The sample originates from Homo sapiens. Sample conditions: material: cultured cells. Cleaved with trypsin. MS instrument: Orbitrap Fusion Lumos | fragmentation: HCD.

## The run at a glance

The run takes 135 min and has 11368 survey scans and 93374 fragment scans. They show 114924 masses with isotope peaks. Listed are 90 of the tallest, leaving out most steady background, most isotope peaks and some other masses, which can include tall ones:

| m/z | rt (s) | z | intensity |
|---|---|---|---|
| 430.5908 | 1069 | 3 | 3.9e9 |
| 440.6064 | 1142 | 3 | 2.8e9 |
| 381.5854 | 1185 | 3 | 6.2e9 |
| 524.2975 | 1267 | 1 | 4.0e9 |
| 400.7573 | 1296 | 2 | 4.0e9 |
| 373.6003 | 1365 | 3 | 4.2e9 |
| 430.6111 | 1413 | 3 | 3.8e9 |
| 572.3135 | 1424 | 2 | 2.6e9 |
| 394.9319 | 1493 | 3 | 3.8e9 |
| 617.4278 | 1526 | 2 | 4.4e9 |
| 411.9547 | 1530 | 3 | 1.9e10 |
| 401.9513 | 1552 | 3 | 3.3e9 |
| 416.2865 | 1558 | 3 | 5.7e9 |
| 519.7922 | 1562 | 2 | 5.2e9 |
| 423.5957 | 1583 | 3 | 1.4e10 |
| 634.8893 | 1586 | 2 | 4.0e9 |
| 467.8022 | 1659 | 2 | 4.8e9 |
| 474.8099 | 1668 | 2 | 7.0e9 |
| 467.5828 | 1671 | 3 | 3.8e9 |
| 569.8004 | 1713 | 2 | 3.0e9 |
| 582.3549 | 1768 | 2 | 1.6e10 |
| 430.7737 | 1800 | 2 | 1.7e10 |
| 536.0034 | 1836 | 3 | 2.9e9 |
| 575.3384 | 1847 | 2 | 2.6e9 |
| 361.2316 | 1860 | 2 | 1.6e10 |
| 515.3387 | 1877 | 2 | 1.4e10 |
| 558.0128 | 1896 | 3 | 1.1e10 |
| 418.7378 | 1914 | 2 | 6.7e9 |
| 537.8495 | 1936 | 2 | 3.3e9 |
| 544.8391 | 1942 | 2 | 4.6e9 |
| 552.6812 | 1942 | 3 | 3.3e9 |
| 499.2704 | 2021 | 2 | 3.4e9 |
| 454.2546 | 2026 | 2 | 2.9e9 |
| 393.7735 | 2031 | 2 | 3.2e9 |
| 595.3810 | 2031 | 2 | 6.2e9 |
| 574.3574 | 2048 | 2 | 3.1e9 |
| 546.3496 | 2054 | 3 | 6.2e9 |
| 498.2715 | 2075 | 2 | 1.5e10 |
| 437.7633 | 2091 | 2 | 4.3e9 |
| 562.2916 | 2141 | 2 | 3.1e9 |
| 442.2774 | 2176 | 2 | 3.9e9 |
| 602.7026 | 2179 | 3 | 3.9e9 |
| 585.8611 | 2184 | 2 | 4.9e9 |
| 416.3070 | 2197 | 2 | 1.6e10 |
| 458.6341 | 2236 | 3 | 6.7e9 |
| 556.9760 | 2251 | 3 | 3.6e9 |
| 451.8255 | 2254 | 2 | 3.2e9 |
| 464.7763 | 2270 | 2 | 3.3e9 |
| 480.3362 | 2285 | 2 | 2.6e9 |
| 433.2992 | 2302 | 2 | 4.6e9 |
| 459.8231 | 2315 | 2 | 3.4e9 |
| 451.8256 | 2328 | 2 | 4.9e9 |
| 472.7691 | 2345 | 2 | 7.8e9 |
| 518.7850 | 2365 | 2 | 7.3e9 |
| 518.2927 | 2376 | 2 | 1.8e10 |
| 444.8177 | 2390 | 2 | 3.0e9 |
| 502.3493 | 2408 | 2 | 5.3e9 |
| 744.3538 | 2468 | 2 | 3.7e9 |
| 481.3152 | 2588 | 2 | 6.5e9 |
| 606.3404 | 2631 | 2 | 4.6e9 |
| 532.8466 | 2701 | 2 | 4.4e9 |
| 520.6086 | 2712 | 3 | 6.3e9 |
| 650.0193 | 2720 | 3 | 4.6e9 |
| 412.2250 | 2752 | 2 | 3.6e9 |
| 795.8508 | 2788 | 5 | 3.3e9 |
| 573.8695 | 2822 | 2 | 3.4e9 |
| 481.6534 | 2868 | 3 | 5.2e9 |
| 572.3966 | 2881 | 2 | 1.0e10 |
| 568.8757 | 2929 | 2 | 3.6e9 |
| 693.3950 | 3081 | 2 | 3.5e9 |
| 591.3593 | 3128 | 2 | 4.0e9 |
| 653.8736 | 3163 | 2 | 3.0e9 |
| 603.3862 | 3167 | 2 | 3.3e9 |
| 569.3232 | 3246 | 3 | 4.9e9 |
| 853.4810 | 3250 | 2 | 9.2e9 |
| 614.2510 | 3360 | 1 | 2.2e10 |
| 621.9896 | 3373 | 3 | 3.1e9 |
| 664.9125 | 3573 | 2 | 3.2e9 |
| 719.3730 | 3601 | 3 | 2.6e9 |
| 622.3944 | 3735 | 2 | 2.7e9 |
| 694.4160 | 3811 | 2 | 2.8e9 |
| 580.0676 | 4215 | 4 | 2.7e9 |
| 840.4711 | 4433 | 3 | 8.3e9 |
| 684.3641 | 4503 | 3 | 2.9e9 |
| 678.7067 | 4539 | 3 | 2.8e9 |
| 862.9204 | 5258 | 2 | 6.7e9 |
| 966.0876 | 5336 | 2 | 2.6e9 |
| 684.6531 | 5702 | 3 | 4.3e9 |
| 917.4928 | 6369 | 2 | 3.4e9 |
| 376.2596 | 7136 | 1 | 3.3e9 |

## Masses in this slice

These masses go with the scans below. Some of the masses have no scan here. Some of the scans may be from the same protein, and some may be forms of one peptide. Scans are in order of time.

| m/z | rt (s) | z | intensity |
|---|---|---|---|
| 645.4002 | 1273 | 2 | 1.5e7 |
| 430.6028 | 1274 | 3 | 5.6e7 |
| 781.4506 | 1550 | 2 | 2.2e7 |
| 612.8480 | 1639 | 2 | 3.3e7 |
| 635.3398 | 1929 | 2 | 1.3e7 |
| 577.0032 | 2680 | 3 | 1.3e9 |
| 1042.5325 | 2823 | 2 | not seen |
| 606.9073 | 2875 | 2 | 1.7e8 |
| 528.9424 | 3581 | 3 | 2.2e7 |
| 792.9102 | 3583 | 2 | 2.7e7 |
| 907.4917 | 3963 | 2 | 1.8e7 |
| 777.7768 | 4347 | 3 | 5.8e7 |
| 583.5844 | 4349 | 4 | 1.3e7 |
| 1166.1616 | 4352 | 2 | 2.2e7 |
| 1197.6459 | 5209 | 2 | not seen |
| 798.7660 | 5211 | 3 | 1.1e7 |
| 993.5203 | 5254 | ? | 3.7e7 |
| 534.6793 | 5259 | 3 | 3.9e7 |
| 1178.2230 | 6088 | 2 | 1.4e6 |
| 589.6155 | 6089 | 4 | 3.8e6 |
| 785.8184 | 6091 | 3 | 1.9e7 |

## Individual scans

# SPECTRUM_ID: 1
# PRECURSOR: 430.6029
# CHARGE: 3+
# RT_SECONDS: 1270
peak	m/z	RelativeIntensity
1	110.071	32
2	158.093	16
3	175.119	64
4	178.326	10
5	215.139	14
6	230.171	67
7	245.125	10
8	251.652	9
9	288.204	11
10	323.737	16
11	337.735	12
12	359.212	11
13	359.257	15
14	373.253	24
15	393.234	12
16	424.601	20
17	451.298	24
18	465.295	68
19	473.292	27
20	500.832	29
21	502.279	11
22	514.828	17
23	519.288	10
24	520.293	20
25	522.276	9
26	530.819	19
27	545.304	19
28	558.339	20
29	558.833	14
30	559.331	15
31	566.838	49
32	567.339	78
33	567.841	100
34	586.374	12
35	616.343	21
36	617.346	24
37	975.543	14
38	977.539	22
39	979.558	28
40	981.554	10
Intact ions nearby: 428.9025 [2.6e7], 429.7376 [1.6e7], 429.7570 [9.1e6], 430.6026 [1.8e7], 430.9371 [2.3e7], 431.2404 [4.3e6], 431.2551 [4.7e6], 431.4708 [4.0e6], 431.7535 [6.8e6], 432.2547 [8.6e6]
What each peak is: 175.119 y1 +R; 545.304 y5; 616.343 y6 +A; 337.735 b2++ +(tmt)-SK(tmt); 373.253 b3++ +A; 465.295 b5++ +PS; 514.828 b6++ +V; 558.339 b7++ +S; 158.093 y1-NH3; 245.125 y2-NH3; 424.601 p-H2O+++; 230.171 intact tag
Best hit: (tmt)-SK(tmt)APSVSR 99%

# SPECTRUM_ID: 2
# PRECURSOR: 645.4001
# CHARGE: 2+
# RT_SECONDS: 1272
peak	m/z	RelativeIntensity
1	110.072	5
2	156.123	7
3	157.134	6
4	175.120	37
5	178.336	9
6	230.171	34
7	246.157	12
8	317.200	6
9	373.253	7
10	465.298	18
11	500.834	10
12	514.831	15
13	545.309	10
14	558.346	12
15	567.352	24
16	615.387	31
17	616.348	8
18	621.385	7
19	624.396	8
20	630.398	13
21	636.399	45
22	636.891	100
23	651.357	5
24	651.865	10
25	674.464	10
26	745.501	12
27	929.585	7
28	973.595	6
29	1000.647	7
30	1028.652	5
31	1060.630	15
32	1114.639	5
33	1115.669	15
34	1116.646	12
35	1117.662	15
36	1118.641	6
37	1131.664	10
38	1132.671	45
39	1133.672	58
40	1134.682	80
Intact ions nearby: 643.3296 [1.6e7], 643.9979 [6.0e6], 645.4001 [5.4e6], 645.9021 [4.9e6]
Same neutral mass as scan 1, at another charge and at about the same time. The peaks in common include that scan's b5++, b6++, b7++, y1, y5 and y6.
What each peak is: 175.120 y1 +R; 545.309 y5; 616.348 y6 +A; 973.595 y7 +K(tmt); 317.200 b1 +(tmt)-S; 674.464 b2 +K(tmt); 745.501 b3 +A; 929.585 b5 +PS; 465.298 b5++; 1028.652 b6 +V; 514.831 b6++; 1115.669 b7 +S; 558.346 b7++; 636.399 p-H2O++; 636.891 p-NH3++; 230.171 intact tag
Best hit: (tmt)-SK(tmt)APSVSR 99%

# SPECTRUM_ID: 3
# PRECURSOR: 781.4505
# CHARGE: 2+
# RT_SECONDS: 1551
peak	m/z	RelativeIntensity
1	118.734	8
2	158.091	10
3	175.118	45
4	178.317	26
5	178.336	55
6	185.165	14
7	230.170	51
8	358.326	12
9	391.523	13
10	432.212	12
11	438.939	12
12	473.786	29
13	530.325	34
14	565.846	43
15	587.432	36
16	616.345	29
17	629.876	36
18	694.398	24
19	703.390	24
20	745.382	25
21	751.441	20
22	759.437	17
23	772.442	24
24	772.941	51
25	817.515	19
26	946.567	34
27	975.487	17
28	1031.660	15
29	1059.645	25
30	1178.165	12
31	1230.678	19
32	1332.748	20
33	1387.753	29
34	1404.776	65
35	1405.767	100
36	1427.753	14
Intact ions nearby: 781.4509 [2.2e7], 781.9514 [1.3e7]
What each peak is: 175.118 y1 +R; 432.212 y3 +QE; 616.345 y5 +IA; 745.382 y6 +E; 975.487 y8 +TE; 587.432 b1 +(tmt)-K(tmt); 817.515 b3 +TE; 946.567 b4 +E; 473.786 b4++; 1059.645 b5 +I; 530.325 b5++; 565.846 b6++ +A; 629.876 b7++ +Q; 694.398 b8++ +E; 158.091 y1-NH3; 1031.660 a5; 772.442 p-H2O++; 772.941 p-NH3++; 230.170 intact tag
Best hit: (tmt)-K(tmt)TEEIAQER 99%

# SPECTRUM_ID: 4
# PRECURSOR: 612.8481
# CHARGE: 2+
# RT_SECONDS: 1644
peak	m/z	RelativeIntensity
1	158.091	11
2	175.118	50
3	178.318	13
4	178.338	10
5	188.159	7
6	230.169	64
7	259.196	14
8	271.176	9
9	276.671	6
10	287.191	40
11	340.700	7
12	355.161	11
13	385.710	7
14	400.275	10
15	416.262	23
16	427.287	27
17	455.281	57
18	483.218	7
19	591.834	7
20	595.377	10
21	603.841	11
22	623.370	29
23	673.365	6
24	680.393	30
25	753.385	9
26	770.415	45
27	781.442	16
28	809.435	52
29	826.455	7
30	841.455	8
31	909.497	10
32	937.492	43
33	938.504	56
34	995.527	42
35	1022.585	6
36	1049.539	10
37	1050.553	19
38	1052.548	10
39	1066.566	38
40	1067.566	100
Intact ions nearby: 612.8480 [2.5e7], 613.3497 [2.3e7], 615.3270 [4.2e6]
What each peak is: 175.118 y1 +R; 416.262 y3 +QL; 673.365 y6 +AGE; 770.415 y7 +P; 385.710 y7++; 841.455 y8 +A; 938.504 y9 +P; 287.191 b1 +(tmt)-G; 455.281 b3 +PA; 623.370 b5 +PA; 680.393 b6 +G; 809.435 b7 +E; 937.492 b8 +Q; 158.091 y1-NH3; 271.176 y2-NH3; 753.385 y7-NH3; 259.196 a1; 427.287 a3; 595.377 a5; 781.442 a7; 909.497 a8; 603.841 p-H2O++; 355.161 internal-PAGE; 483.218 internal-PAGEQ; 230.169 intact tag
Best hit: (tmt)-GPAPAGEQLR 99%

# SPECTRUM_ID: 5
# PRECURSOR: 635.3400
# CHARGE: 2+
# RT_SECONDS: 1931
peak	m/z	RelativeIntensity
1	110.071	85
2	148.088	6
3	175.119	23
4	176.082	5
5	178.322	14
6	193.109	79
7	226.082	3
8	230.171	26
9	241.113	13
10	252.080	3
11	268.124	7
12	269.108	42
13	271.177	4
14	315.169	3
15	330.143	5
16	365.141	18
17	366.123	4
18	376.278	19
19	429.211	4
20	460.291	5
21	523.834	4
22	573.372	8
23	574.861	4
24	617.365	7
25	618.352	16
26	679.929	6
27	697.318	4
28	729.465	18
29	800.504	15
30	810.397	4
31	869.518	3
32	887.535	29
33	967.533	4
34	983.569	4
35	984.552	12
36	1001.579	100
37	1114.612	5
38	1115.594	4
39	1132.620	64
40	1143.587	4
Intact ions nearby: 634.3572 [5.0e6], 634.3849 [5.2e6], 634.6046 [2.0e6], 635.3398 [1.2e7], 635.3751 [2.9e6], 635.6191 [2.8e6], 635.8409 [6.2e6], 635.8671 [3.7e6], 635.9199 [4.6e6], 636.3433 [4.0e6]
What each peak is: 175.119 y1 +R; 460.291 y4 +ATL; 573.372 y5 +L; 729.465 y7 +GV; 800.504 y8 +A; 887.535 y9 +S; 1001.579 y10 +N; 1132.620 y11 +M; 269.108 b2 +HM; 697.318 b7; 810.397 b8 +L; 271.177 y2-NH3; 869.518 y9-H2O; 983.569 y10-H2O; 984.552 y10-NH3; 1114.612 y11-H2O; 1115.594 y11-NH3; 365.141 b3-H2O; 366.123 b3-NH3; 241.113 a2; 315.169 internal-SAGV; 330.143 internal-NSAG; 110.071 immonium H
Best hit: HMNSAGVLATLR 99%

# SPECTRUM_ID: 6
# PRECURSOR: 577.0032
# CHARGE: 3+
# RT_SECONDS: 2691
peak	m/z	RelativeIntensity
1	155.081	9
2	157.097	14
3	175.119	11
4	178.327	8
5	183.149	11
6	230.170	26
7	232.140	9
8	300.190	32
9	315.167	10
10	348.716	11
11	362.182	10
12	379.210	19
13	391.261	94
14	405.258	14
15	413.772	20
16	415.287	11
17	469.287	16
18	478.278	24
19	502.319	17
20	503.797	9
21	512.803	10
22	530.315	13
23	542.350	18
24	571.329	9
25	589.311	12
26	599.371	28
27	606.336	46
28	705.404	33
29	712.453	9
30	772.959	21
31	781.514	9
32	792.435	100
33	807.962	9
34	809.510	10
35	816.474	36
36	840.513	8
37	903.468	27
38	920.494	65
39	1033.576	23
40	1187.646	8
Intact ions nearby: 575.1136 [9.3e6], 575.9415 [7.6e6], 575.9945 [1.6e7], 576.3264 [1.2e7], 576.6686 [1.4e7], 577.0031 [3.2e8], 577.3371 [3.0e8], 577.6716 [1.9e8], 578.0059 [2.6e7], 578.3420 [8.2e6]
What each peak is: no ion series assigned
Best hit: no confident match

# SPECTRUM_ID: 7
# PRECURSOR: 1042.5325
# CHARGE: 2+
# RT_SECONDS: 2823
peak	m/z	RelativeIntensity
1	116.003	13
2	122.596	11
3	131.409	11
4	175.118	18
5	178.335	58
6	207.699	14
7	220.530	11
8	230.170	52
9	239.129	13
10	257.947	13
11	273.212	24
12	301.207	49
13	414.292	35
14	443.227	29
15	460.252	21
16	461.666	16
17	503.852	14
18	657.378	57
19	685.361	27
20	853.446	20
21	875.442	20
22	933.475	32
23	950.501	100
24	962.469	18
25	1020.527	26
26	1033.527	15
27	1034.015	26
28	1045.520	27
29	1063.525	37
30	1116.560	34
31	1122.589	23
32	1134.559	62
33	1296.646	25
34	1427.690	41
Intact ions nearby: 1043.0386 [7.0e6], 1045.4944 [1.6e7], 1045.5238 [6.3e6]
What each peak is: 175.118 y1 +R; 460.252 y4 +PST; 685.361 y6 +PQ; 853.446 y8 +PA; 950.501 y9 +P; 1122.589 y11 +TA; 1296.646 y13 +SS; 1427.690 y14 +M; 301.207 b1 +(tmt)-A; 414.292 b2 +L; 657.378 b4 +QD; 875.442 b6 +MS; 962.469 b7 +S; 1063.525 b8 +T; 1134.559 b9 +A; 443.227 y4-NH3; 933.475 y9-NH3; 1045.520 b8-H2O; 1116.560 b9-H2O; 273.212 a1; 1033.527 p-H2O++; 1034.015 p-NH3++; 230.170 intact tag
Best hit: (tmt)-ALQDMSSTAPPAPQPSTR 99%

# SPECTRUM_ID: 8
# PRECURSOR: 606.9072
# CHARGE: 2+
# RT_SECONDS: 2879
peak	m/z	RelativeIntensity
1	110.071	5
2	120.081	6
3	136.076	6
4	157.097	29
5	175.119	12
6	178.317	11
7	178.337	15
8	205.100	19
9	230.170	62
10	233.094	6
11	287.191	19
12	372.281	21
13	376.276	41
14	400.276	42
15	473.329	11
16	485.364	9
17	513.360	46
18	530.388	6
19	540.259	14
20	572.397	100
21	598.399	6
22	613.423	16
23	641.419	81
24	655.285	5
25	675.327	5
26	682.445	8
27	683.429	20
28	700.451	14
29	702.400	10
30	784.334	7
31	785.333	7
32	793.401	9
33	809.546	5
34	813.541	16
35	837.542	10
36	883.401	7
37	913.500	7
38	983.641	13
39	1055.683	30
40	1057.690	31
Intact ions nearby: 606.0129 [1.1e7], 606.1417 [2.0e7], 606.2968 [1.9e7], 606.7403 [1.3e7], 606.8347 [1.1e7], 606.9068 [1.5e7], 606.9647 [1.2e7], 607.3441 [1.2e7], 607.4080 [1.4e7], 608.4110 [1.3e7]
What each peak is: 376.276 y1 +K(tmt); 572.397 y3 +PV; 700.451 y4 +Q; 813.541 y5 +L; 287.191 b1 +(tmt)-G; 400.276 b2 +L; 513.360 b3 +L; 641.419 b4 +Q; 837.542 b6 +PV; 682.445 y4-H2O; 683.429 y4-NH3; 372.281 a2; 485.364 a3; 613.423 a4; 809.546 a6; 598.399 p-NH3++; 230.170 intact tag
Best hit: (tmt)-GLLQPVK(tmt) 99%

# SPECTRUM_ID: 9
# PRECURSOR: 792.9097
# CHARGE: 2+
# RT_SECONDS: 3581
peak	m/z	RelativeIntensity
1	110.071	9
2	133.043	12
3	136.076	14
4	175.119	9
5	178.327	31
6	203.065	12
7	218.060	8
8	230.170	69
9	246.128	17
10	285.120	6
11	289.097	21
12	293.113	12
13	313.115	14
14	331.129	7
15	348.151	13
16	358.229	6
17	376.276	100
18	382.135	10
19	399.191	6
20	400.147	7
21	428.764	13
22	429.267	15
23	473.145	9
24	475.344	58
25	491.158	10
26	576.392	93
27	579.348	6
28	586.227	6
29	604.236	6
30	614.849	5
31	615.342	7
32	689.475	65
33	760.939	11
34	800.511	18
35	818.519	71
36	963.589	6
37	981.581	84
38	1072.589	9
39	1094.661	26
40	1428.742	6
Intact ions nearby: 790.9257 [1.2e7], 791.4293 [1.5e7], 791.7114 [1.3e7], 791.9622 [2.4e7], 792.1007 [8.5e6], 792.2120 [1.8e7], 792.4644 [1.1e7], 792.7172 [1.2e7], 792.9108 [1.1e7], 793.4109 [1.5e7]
What each peak is: 376.276 y1 +K(tmt); 475.344 y2 +V; 576.392 y3 +T; 689.475 y4 +L; 818.519 y5 +E; 981.581 y6 +Y; 1094.661 y7 +L; 203.065 b2 +SD; 331.129 b4 +AG; 491.158 b5 +C(cam); 604.236 b6 +L; 800.511 y5-H2O; 313.115 b4-H2O; 473.145 b5-H2O; 586.227 b6-H2O; 218.060 internal-GC(cam); 289.097 internal-AGC(cam); 293.113 internal-YE; 133.043 immonium C(cam); 136.076 immonium Y; 230.170 intact tag
Best hit: SDAGC(cam)LYELTVK(tmt) 99%

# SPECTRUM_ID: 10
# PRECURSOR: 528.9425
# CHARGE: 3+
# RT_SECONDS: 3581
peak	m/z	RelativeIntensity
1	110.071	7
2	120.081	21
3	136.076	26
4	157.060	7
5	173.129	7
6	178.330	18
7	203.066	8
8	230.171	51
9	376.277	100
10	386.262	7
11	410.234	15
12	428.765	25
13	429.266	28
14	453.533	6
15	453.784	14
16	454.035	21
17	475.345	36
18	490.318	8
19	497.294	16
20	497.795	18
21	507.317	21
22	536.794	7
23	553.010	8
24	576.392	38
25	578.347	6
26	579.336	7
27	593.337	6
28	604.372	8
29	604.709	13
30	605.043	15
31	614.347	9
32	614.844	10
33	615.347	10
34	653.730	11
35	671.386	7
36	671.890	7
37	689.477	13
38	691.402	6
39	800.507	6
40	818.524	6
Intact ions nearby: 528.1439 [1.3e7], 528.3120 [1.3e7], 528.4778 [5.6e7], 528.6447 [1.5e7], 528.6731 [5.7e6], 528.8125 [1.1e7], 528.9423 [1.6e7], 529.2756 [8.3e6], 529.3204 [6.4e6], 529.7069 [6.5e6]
Same neutral mass as scan 9, in a different charge state and at about the same time. Shared peaks include scan 9's b2, y1, y2, y3, y4 and y5.
What each peak is: 376.277 y1 +K(tmt); 475.345 y2 +V; 576.392 y3 +T; 689.477 y4 +L; 818.524 y5 +E; 203.066 b2 +SD; 800.507 y5-H2O; 136.076 immonium Y; 230.171 intact tag
Best hit: SDAGC(cam)LYELTVK(tmt) 99%

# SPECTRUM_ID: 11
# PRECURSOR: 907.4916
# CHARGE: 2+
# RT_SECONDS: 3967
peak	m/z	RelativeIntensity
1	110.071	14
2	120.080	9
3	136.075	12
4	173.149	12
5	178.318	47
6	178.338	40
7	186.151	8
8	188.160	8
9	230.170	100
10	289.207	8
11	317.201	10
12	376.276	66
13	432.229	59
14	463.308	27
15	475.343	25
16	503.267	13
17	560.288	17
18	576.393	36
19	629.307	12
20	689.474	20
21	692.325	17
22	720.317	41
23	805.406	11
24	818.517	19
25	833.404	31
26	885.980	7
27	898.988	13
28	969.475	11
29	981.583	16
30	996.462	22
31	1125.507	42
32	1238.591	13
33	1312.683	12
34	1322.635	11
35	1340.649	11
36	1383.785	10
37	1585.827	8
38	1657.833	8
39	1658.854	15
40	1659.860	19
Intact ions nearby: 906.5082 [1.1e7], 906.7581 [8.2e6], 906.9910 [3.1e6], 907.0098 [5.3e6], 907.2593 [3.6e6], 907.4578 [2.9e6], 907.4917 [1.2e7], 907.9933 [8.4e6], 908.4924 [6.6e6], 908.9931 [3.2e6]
Against scan 10, the neutral mass is about 229.16 Da heavier. Recurring here: scan 10's y1, y2, y3, y4 and y5. Moved by the same mass: that scan's b2 to 432.229.
What each peak is: 376.276 y1 +K(tmt); 475.343 y2 +V; 576.393 y3 +T; 689.474 y4 +L; 818.517 y5 +E; 981.583 y6 +Y; 317.201 b1 +(tmt)-S; 432.229 b2 +D; 503.267 b3 +A; 560.288 b4 +G; 720.317 b5 +C(cam); 833.404 b6 +L; 996.462 b7 +Y; 1125.507 b8 +E; 1238.591 b9 +L; 289.207 a1; 692.325 a5; 805.406 a6; 136.075 immonium Y; 230.170 intact tag
Best hit: (tmt)-SDAGC(cam)LYELTVK(tmt) 99%

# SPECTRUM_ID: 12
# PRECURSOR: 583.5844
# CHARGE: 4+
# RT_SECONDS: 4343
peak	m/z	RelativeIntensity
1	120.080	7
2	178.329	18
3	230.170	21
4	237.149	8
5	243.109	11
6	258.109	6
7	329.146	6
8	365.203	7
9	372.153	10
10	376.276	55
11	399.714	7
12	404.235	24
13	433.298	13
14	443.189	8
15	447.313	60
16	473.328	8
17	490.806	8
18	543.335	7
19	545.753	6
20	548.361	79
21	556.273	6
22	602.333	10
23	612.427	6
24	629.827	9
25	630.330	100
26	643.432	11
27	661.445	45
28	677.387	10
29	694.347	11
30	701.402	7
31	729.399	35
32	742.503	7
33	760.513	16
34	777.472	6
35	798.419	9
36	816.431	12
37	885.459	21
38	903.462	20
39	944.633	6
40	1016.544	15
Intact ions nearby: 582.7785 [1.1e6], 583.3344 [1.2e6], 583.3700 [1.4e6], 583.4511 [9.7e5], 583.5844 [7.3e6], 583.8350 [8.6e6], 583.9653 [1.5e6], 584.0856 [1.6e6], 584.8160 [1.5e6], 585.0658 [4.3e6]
What each peak is: 376.276 y1 +K(tmt); 447.313 y2 +A; 548.361 y3 +T; 661.445 y4 +L; 760.513 y5 +V; 944.633 y7 +AL; 404.235 b2 +(tmt)-SS; 630.330 b4 +PE; 729.399 b5 +V; 816.431 b6 +S; 903.462 b7 +S; 1016.544 b8 +I; 643.432 y4-H2O; 742.503 y5-H2O; 798.419 b6-H2O; 885.459 b7-H2O; 602.333 a4; 701.402 a5; 243.109 internal-NQ; 258.109 internal-QE; 329.146 internal-QEA; 372.153 internal-NQE; 443.189 internal-NQEA; 230.170 intact tag
Best hit: (tmt)-SSPEVSSINQEALVLTAK(tmt) 99%

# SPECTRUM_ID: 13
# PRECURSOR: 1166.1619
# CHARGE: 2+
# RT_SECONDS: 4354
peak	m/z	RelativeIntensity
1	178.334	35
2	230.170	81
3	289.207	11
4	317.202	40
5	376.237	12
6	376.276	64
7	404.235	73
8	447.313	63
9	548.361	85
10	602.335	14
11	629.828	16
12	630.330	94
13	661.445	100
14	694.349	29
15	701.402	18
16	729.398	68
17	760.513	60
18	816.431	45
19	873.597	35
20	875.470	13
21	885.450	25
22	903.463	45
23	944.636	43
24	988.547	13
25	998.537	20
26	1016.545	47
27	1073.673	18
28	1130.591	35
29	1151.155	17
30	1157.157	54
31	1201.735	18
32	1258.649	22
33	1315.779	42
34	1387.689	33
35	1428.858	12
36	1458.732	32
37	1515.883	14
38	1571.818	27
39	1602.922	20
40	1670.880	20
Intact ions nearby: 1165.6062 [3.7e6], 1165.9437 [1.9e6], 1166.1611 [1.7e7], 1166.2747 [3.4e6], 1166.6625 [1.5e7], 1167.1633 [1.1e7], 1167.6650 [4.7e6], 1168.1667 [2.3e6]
Same neutral mass as scan 12, at another charge and at about the same time. The peaks in common include scan 12's b7, b8, y1, y2, y3, y4, y5 and y7.
What each peak is: 376.276 y1 +K(tmt); 447.313 y2 +A; 548.361 y3 +T; 661.445 y4 +L; 760.513 y5 +V; 873.597 y6 +L; 944.636 y7 +A; 1073.673 y8 +E; 1201.735 y9 +Q; 1315.779 y10 +N; 1428.858 y11 +I; 1515.883 y12 +S; 1602.922 y13 +S; 317.202 b1 +(tmt)-S; 404.235 b2 +S; 630.330 b4 +PE; 729.398 b5 +V; 816.431 b6 +S; 903.463 b7 +S; 1016.545 b8 +I; 1130.591 b9 +N; 1258.649 b10 +Q; 1387.689 b11 +E; 1458.732 b12 +A; 1571.818 b13 +L; 1670.880 b14 +V; 885.450 b7-H2O; 998.537 b8-H2O; 289.207 a1; 376.237 a2; 602.335 a4; 701.402 a5; 875.470 a7; 988.547 a8; 1157.157 p-H2O++; 230.170 intact tag
Best hit: (tmt)-SSPEVSSINQEALVLTAK(tmt) 99%

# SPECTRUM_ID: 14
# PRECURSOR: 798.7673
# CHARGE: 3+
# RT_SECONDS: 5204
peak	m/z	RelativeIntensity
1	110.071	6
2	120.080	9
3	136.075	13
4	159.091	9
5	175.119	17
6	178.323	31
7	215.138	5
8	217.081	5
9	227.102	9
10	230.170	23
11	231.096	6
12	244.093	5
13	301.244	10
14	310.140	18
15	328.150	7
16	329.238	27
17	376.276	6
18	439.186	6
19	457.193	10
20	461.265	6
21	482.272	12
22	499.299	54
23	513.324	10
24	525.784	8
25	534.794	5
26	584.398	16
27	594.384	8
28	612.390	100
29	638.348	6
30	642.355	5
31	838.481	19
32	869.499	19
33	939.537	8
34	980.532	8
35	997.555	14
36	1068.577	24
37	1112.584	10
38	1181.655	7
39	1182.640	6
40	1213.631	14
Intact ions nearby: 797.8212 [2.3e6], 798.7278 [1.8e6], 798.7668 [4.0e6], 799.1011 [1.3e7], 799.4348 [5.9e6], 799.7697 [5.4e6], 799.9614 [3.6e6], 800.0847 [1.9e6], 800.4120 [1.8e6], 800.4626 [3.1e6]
What each peak is: 175.119 y1 +R; 499.299 y5; 869.499 y8 +AWL; 997.555 y9 +Q; 1112.584 y10 +D; 1213.631 y11 +T; 329.238 b1 +(tmt)-V; 513.324 b3 +PS; 612.390 b4 +V; 838.481 b6 +PE; 939.537 b7 +T; 1068.577 b8 +E; 1181.655 b9 +L; 482.272 y5-NH3; 980.532 y9-NH3; 594.384 b4-H2O; 301.244 a1; 584.398 a4; 215.138 internal-LT; 217.081 internal-TD; 227.102 internal-PE; 231.096 internal-ET; 244.093 internal-DQ; 310.140 internal-PET-H2O; 328.150 internal-PET; 457.193 internal-PETE; 159.091 immonium W; 230.170 intact tag
Best hit: (tmt)-VPSVPETELTDQAWLPAGVR 98%

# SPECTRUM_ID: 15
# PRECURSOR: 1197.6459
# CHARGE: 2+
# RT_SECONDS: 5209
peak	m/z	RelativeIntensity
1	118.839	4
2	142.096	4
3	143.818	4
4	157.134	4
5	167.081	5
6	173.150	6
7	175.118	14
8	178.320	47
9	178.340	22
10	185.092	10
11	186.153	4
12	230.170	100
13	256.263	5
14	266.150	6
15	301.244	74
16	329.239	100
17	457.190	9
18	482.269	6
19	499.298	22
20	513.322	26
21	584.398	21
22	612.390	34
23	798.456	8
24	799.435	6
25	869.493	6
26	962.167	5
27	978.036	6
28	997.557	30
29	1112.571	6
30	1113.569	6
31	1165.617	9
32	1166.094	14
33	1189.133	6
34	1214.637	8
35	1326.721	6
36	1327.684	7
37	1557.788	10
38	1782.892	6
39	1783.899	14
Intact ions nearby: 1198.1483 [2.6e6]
Same neutral mass as scan 14, at another charge and at about the same time. The peaks in common include scan 14's b1, b3, b4, y1, y5, y8, y9 and y10.
What each peak is: 175.118 y1 +R; 499.298 y5; 798.456 y7 +WL; 869.493 y8 +A; 997.557 y9 +Q; 1112.571 y10 +D; 1326.721 y12 +LT; 329.239 b1 +(tmt)-V; 513.322 b3 +PS; 612.390 b4 +V; 1782.892 b14; 482.269 y5-NH3; 301.244 a1; 584.398 a4; 1189.133 p-NH3++; 167.081 internal-PS-H2O; 185.092 internal-PS; 457.190 internal-PETE; 230.170 intact tag; 1113.569 y10 isotope
Best hit: (tmt)-VPSVPETELTDQAWLPAGVR 99%

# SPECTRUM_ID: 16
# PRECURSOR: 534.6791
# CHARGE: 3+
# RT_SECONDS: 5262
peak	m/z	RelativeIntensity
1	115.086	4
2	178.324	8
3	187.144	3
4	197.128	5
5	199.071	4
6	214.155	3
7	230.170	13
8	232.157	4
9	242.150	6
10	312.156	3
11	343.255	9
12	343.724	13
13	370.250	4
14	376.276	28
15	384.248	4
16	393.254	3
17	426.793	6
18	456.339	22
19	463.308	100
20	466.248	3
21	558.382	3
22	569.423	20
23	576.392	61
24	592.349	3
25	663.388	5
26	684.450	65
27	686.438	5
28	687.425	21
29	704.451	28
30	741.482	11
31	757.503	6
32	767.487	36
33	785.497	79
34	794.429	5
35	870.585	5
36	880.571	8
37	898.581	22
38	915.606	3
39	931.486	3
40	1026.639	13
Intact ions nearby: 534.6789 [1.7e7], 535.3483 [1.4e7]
What each peak is: 376.276 y1 +K(tmt); 463.308 y2 +S; 232.157 y2++; 576.392 y3 +L; 704.451 y4 +Q; 343.255 b1 +(tmt)-L; 456.339 b2 +L; 569.423 b3 +L; 684.450 b4 +D; 785.497 b5 +T; 898.581 b6 +L; 1026.639 b7 +Q; 558.382 y3-H2O; 686.438 y4-H2O; 687.425 y4-NH3; 343.724 y4-H2O++; 767.487 b5-H2O; 880.571 b6-H2O; 757.503 a5; 870.585 a6; 214.155 internal-LQ-CO; 242.150 internal-LQ; 230.170 intact tag
Best hit: (tmt)-LLLDTLQLSK(tmt) 99%

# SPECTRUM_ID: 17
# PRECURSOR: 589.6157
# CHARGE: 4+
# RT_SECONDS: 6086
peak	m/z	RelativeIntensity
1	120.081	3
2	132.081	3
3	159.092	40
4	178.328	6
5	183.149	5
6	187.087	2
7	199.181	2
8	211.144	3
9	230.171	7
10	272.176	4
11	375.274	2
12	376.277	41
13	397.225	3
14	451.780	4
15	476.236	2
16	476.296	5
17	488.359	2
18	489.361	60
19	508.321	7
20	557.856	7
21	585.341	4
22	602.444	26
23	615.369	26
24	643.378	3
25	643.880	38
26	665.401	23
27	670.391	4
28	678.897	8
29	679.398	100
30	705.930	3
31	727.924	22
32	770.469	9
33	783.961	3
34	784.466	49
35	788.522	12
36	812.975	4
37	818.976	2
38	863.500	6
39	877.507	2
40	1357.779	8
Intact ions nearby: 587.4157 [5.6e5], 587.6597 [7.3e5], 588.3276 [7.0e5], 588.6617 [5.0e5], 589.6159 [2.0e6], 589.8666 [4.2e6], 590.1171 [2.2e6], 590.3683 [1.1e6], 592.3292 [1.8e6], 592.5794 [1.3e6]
What each peak is: 376.277 y1 +K(tmt); 489.361 y2 +L; 602.444 y3 +L; 788.522 y4 +W; 451.780 b3++ +(tmt)-WK(tmt)E; 508.321 b4++ +L; 557.856 b5++ +V; 615.369 b6++ +D; 643.880 b7++ +G; 1357.779 b8 +A; 679.398 b8++; 727.924 b9++ +P; 784.466 b10++ +L; 877.507 b11++ +W; 670.391 b8-H2O++; 183.149 internal-PL-CO; 211.144 internal-PL; 397.225 internal-PLW; 159.092 immonium W; 230.171 intact tag
Best hit: (tmt)-WK(tmt)ELVDGAPLWLLK(tmt) 99%

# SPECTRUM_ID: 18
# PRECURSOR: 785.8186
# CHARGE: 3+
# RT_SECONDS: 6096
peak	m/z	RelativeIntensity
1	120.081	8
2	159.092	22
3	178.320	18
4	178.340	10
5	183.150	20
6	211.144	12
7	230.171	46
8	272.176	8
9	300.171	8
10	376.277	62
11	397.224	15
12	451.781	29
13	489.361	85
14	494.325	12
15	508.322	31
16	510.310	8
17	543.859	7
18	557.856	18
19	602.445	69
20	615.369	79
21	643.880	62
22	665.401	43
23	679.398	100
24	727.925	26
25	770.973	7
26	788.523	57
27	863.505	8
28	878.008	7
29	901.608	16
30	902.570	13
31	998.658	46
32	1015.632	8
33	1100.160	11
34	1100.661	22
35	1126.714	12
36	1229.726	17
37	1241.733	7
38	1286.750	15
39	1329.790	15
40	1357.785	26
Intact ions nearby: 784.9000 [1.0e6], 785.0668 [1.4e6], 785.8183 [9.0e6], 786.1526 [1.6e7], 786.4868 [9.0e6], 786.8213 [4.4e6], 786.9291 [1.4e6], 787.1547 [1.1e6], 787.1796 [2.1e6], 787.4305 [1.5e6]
Same neutral mass as scan 17, in a different charge state and at about the same time. The peaks in common include scan 17's b7++, b8, b8++, b9++, y1, y2, y3 and y4.
What each peak is: 376.277 y1 +K(tmt); 489.361 y2 +L; 602.445 y3 +L; 788.523 y4 +W; 901.608 y5 +L; 998.658 y6 +P; 1126.714 y8 +GA; 451.781 b3++ +(tmt)-WK(tmt)E; 1015.632 b4 +L; 508.322 b4++; 557.856 b5++ +V; 1229.726 b6 +D; 615.369 b6++; 1286.750 b7 +G; 643.880 b7++; 1357.785 b8 +A; 679.398 b8++; 727.925 b9++ +P; 1329.790 a8; 183.150 internal-PL-CO; 211.144 internal-PL; 272.176 internal-LW-CO; 300.171 internal-LW; 397.224 internal-PLW; 510.310 internal-PLWL; 159.092 immonium W; 230.171 intact tag
Best hit: (tmt)-WK(tmt)ELVDGAPLWLLK(tmt) 99%

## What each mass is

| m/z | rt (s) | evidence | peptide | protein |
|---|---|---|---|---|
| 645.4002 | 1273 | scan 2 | (tmt)-SK(tmt)APSVSR | INPPL1 |
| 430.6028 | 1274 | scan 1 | (tmt)-SK(tmt)APSVSR | INPPL1 |
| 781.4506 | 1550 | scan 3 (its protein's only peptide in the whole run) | (tmt)-K(tmt)TEEIAQER | KIF13A (or a close relative) (rests on one peptide) |
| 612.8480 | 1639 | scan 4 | (tmt)-GPAPAGEQLR | NOL6 |
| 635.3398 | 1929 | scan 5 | HMNSAGVLATLR | BPNT1 |
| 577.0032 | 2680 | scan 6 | unlabelled | - |
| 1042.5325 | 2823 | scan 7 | (tmt)-ALQDMSSTAPPAPQPSTR | INPPL1 |
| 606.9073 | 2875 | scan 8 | (tmt)-GLLQPVK(tmt) | NOL6 |
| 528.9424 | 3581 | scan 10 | SDAGC(cam)LYELTVK(tmt) | FBXO2 |
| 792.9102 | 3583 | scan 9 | SDAGC(cam)LYELTVK(tmt) | FBXO2 |
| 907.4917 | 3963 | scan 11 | (tmt)-SDAGC(cam)LYELTVK(tmt) | FBXO2 |
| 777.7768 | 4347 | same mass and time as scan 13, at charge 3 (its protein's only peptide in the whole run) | (tmt)-SSPEVSSINQEALVLTAK(tmt) | CHRAC1 (rests on one peptide) |
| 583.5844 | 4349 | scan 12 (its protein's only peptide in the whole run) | (tmt)-SSPEVSSINQEALVLTAK(tmt) | CHRAC1 (rests on one peptide) |
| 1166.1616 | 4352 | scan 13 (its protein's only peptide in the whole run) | (tmt)-SSPEVSSINQEALVLTAK(tmt) | CHRAC1 (rests on one peptide) |
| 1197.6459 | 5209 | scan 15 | (tmt)-VPSVPETELTDQAWLPAGVR | NOL6 |
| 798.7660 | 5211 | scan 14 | (tmt)-VPSVPETELTDQAWLPAGVR | NOL6 |
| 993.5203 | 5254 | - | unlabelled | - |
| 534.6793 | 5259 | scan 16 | (tmt)-LLLDTLQLSK(tmt) | INPPL1 |
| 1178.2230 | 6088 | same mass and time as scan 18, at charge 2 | (tmt)-WK(tmt)ELVDGAPLWLLK(tmt) | FBXO2 |
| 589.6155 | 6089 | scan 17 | (tmt)-WK(tmt)ELVDGAPLWLLK(tmt) | FBXO2 |
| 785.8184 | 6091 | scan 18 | (tmt)-WK(tmt)ELVDGAPLWLLK(tmt) | FBXO2 |

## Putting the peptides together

- Scans 1, 2, 7 and 16: 3 peptides of Phosphatidylinositol 3,4,5-trisphosphate 5-phosphatase 2 (INPPL1, O15357). These scans cover residues 285-302, 900-907 and 1249-1258 of its 1258 residues.
- Scans 4, 8, 14 and 15: 3 peptides of Nucleolar protein 6 (NOL6, Q9H6R4). These scans cover residues 2-11, 48-54 and 119-138 of its 1146 residues.
- Scans 9, 10, 11, 17 and 18: 2 peptides of F-box only protein 2 (FBXO2, Q9UK22). These scans cover residues 78-91 and 211-222 of its 296 residues.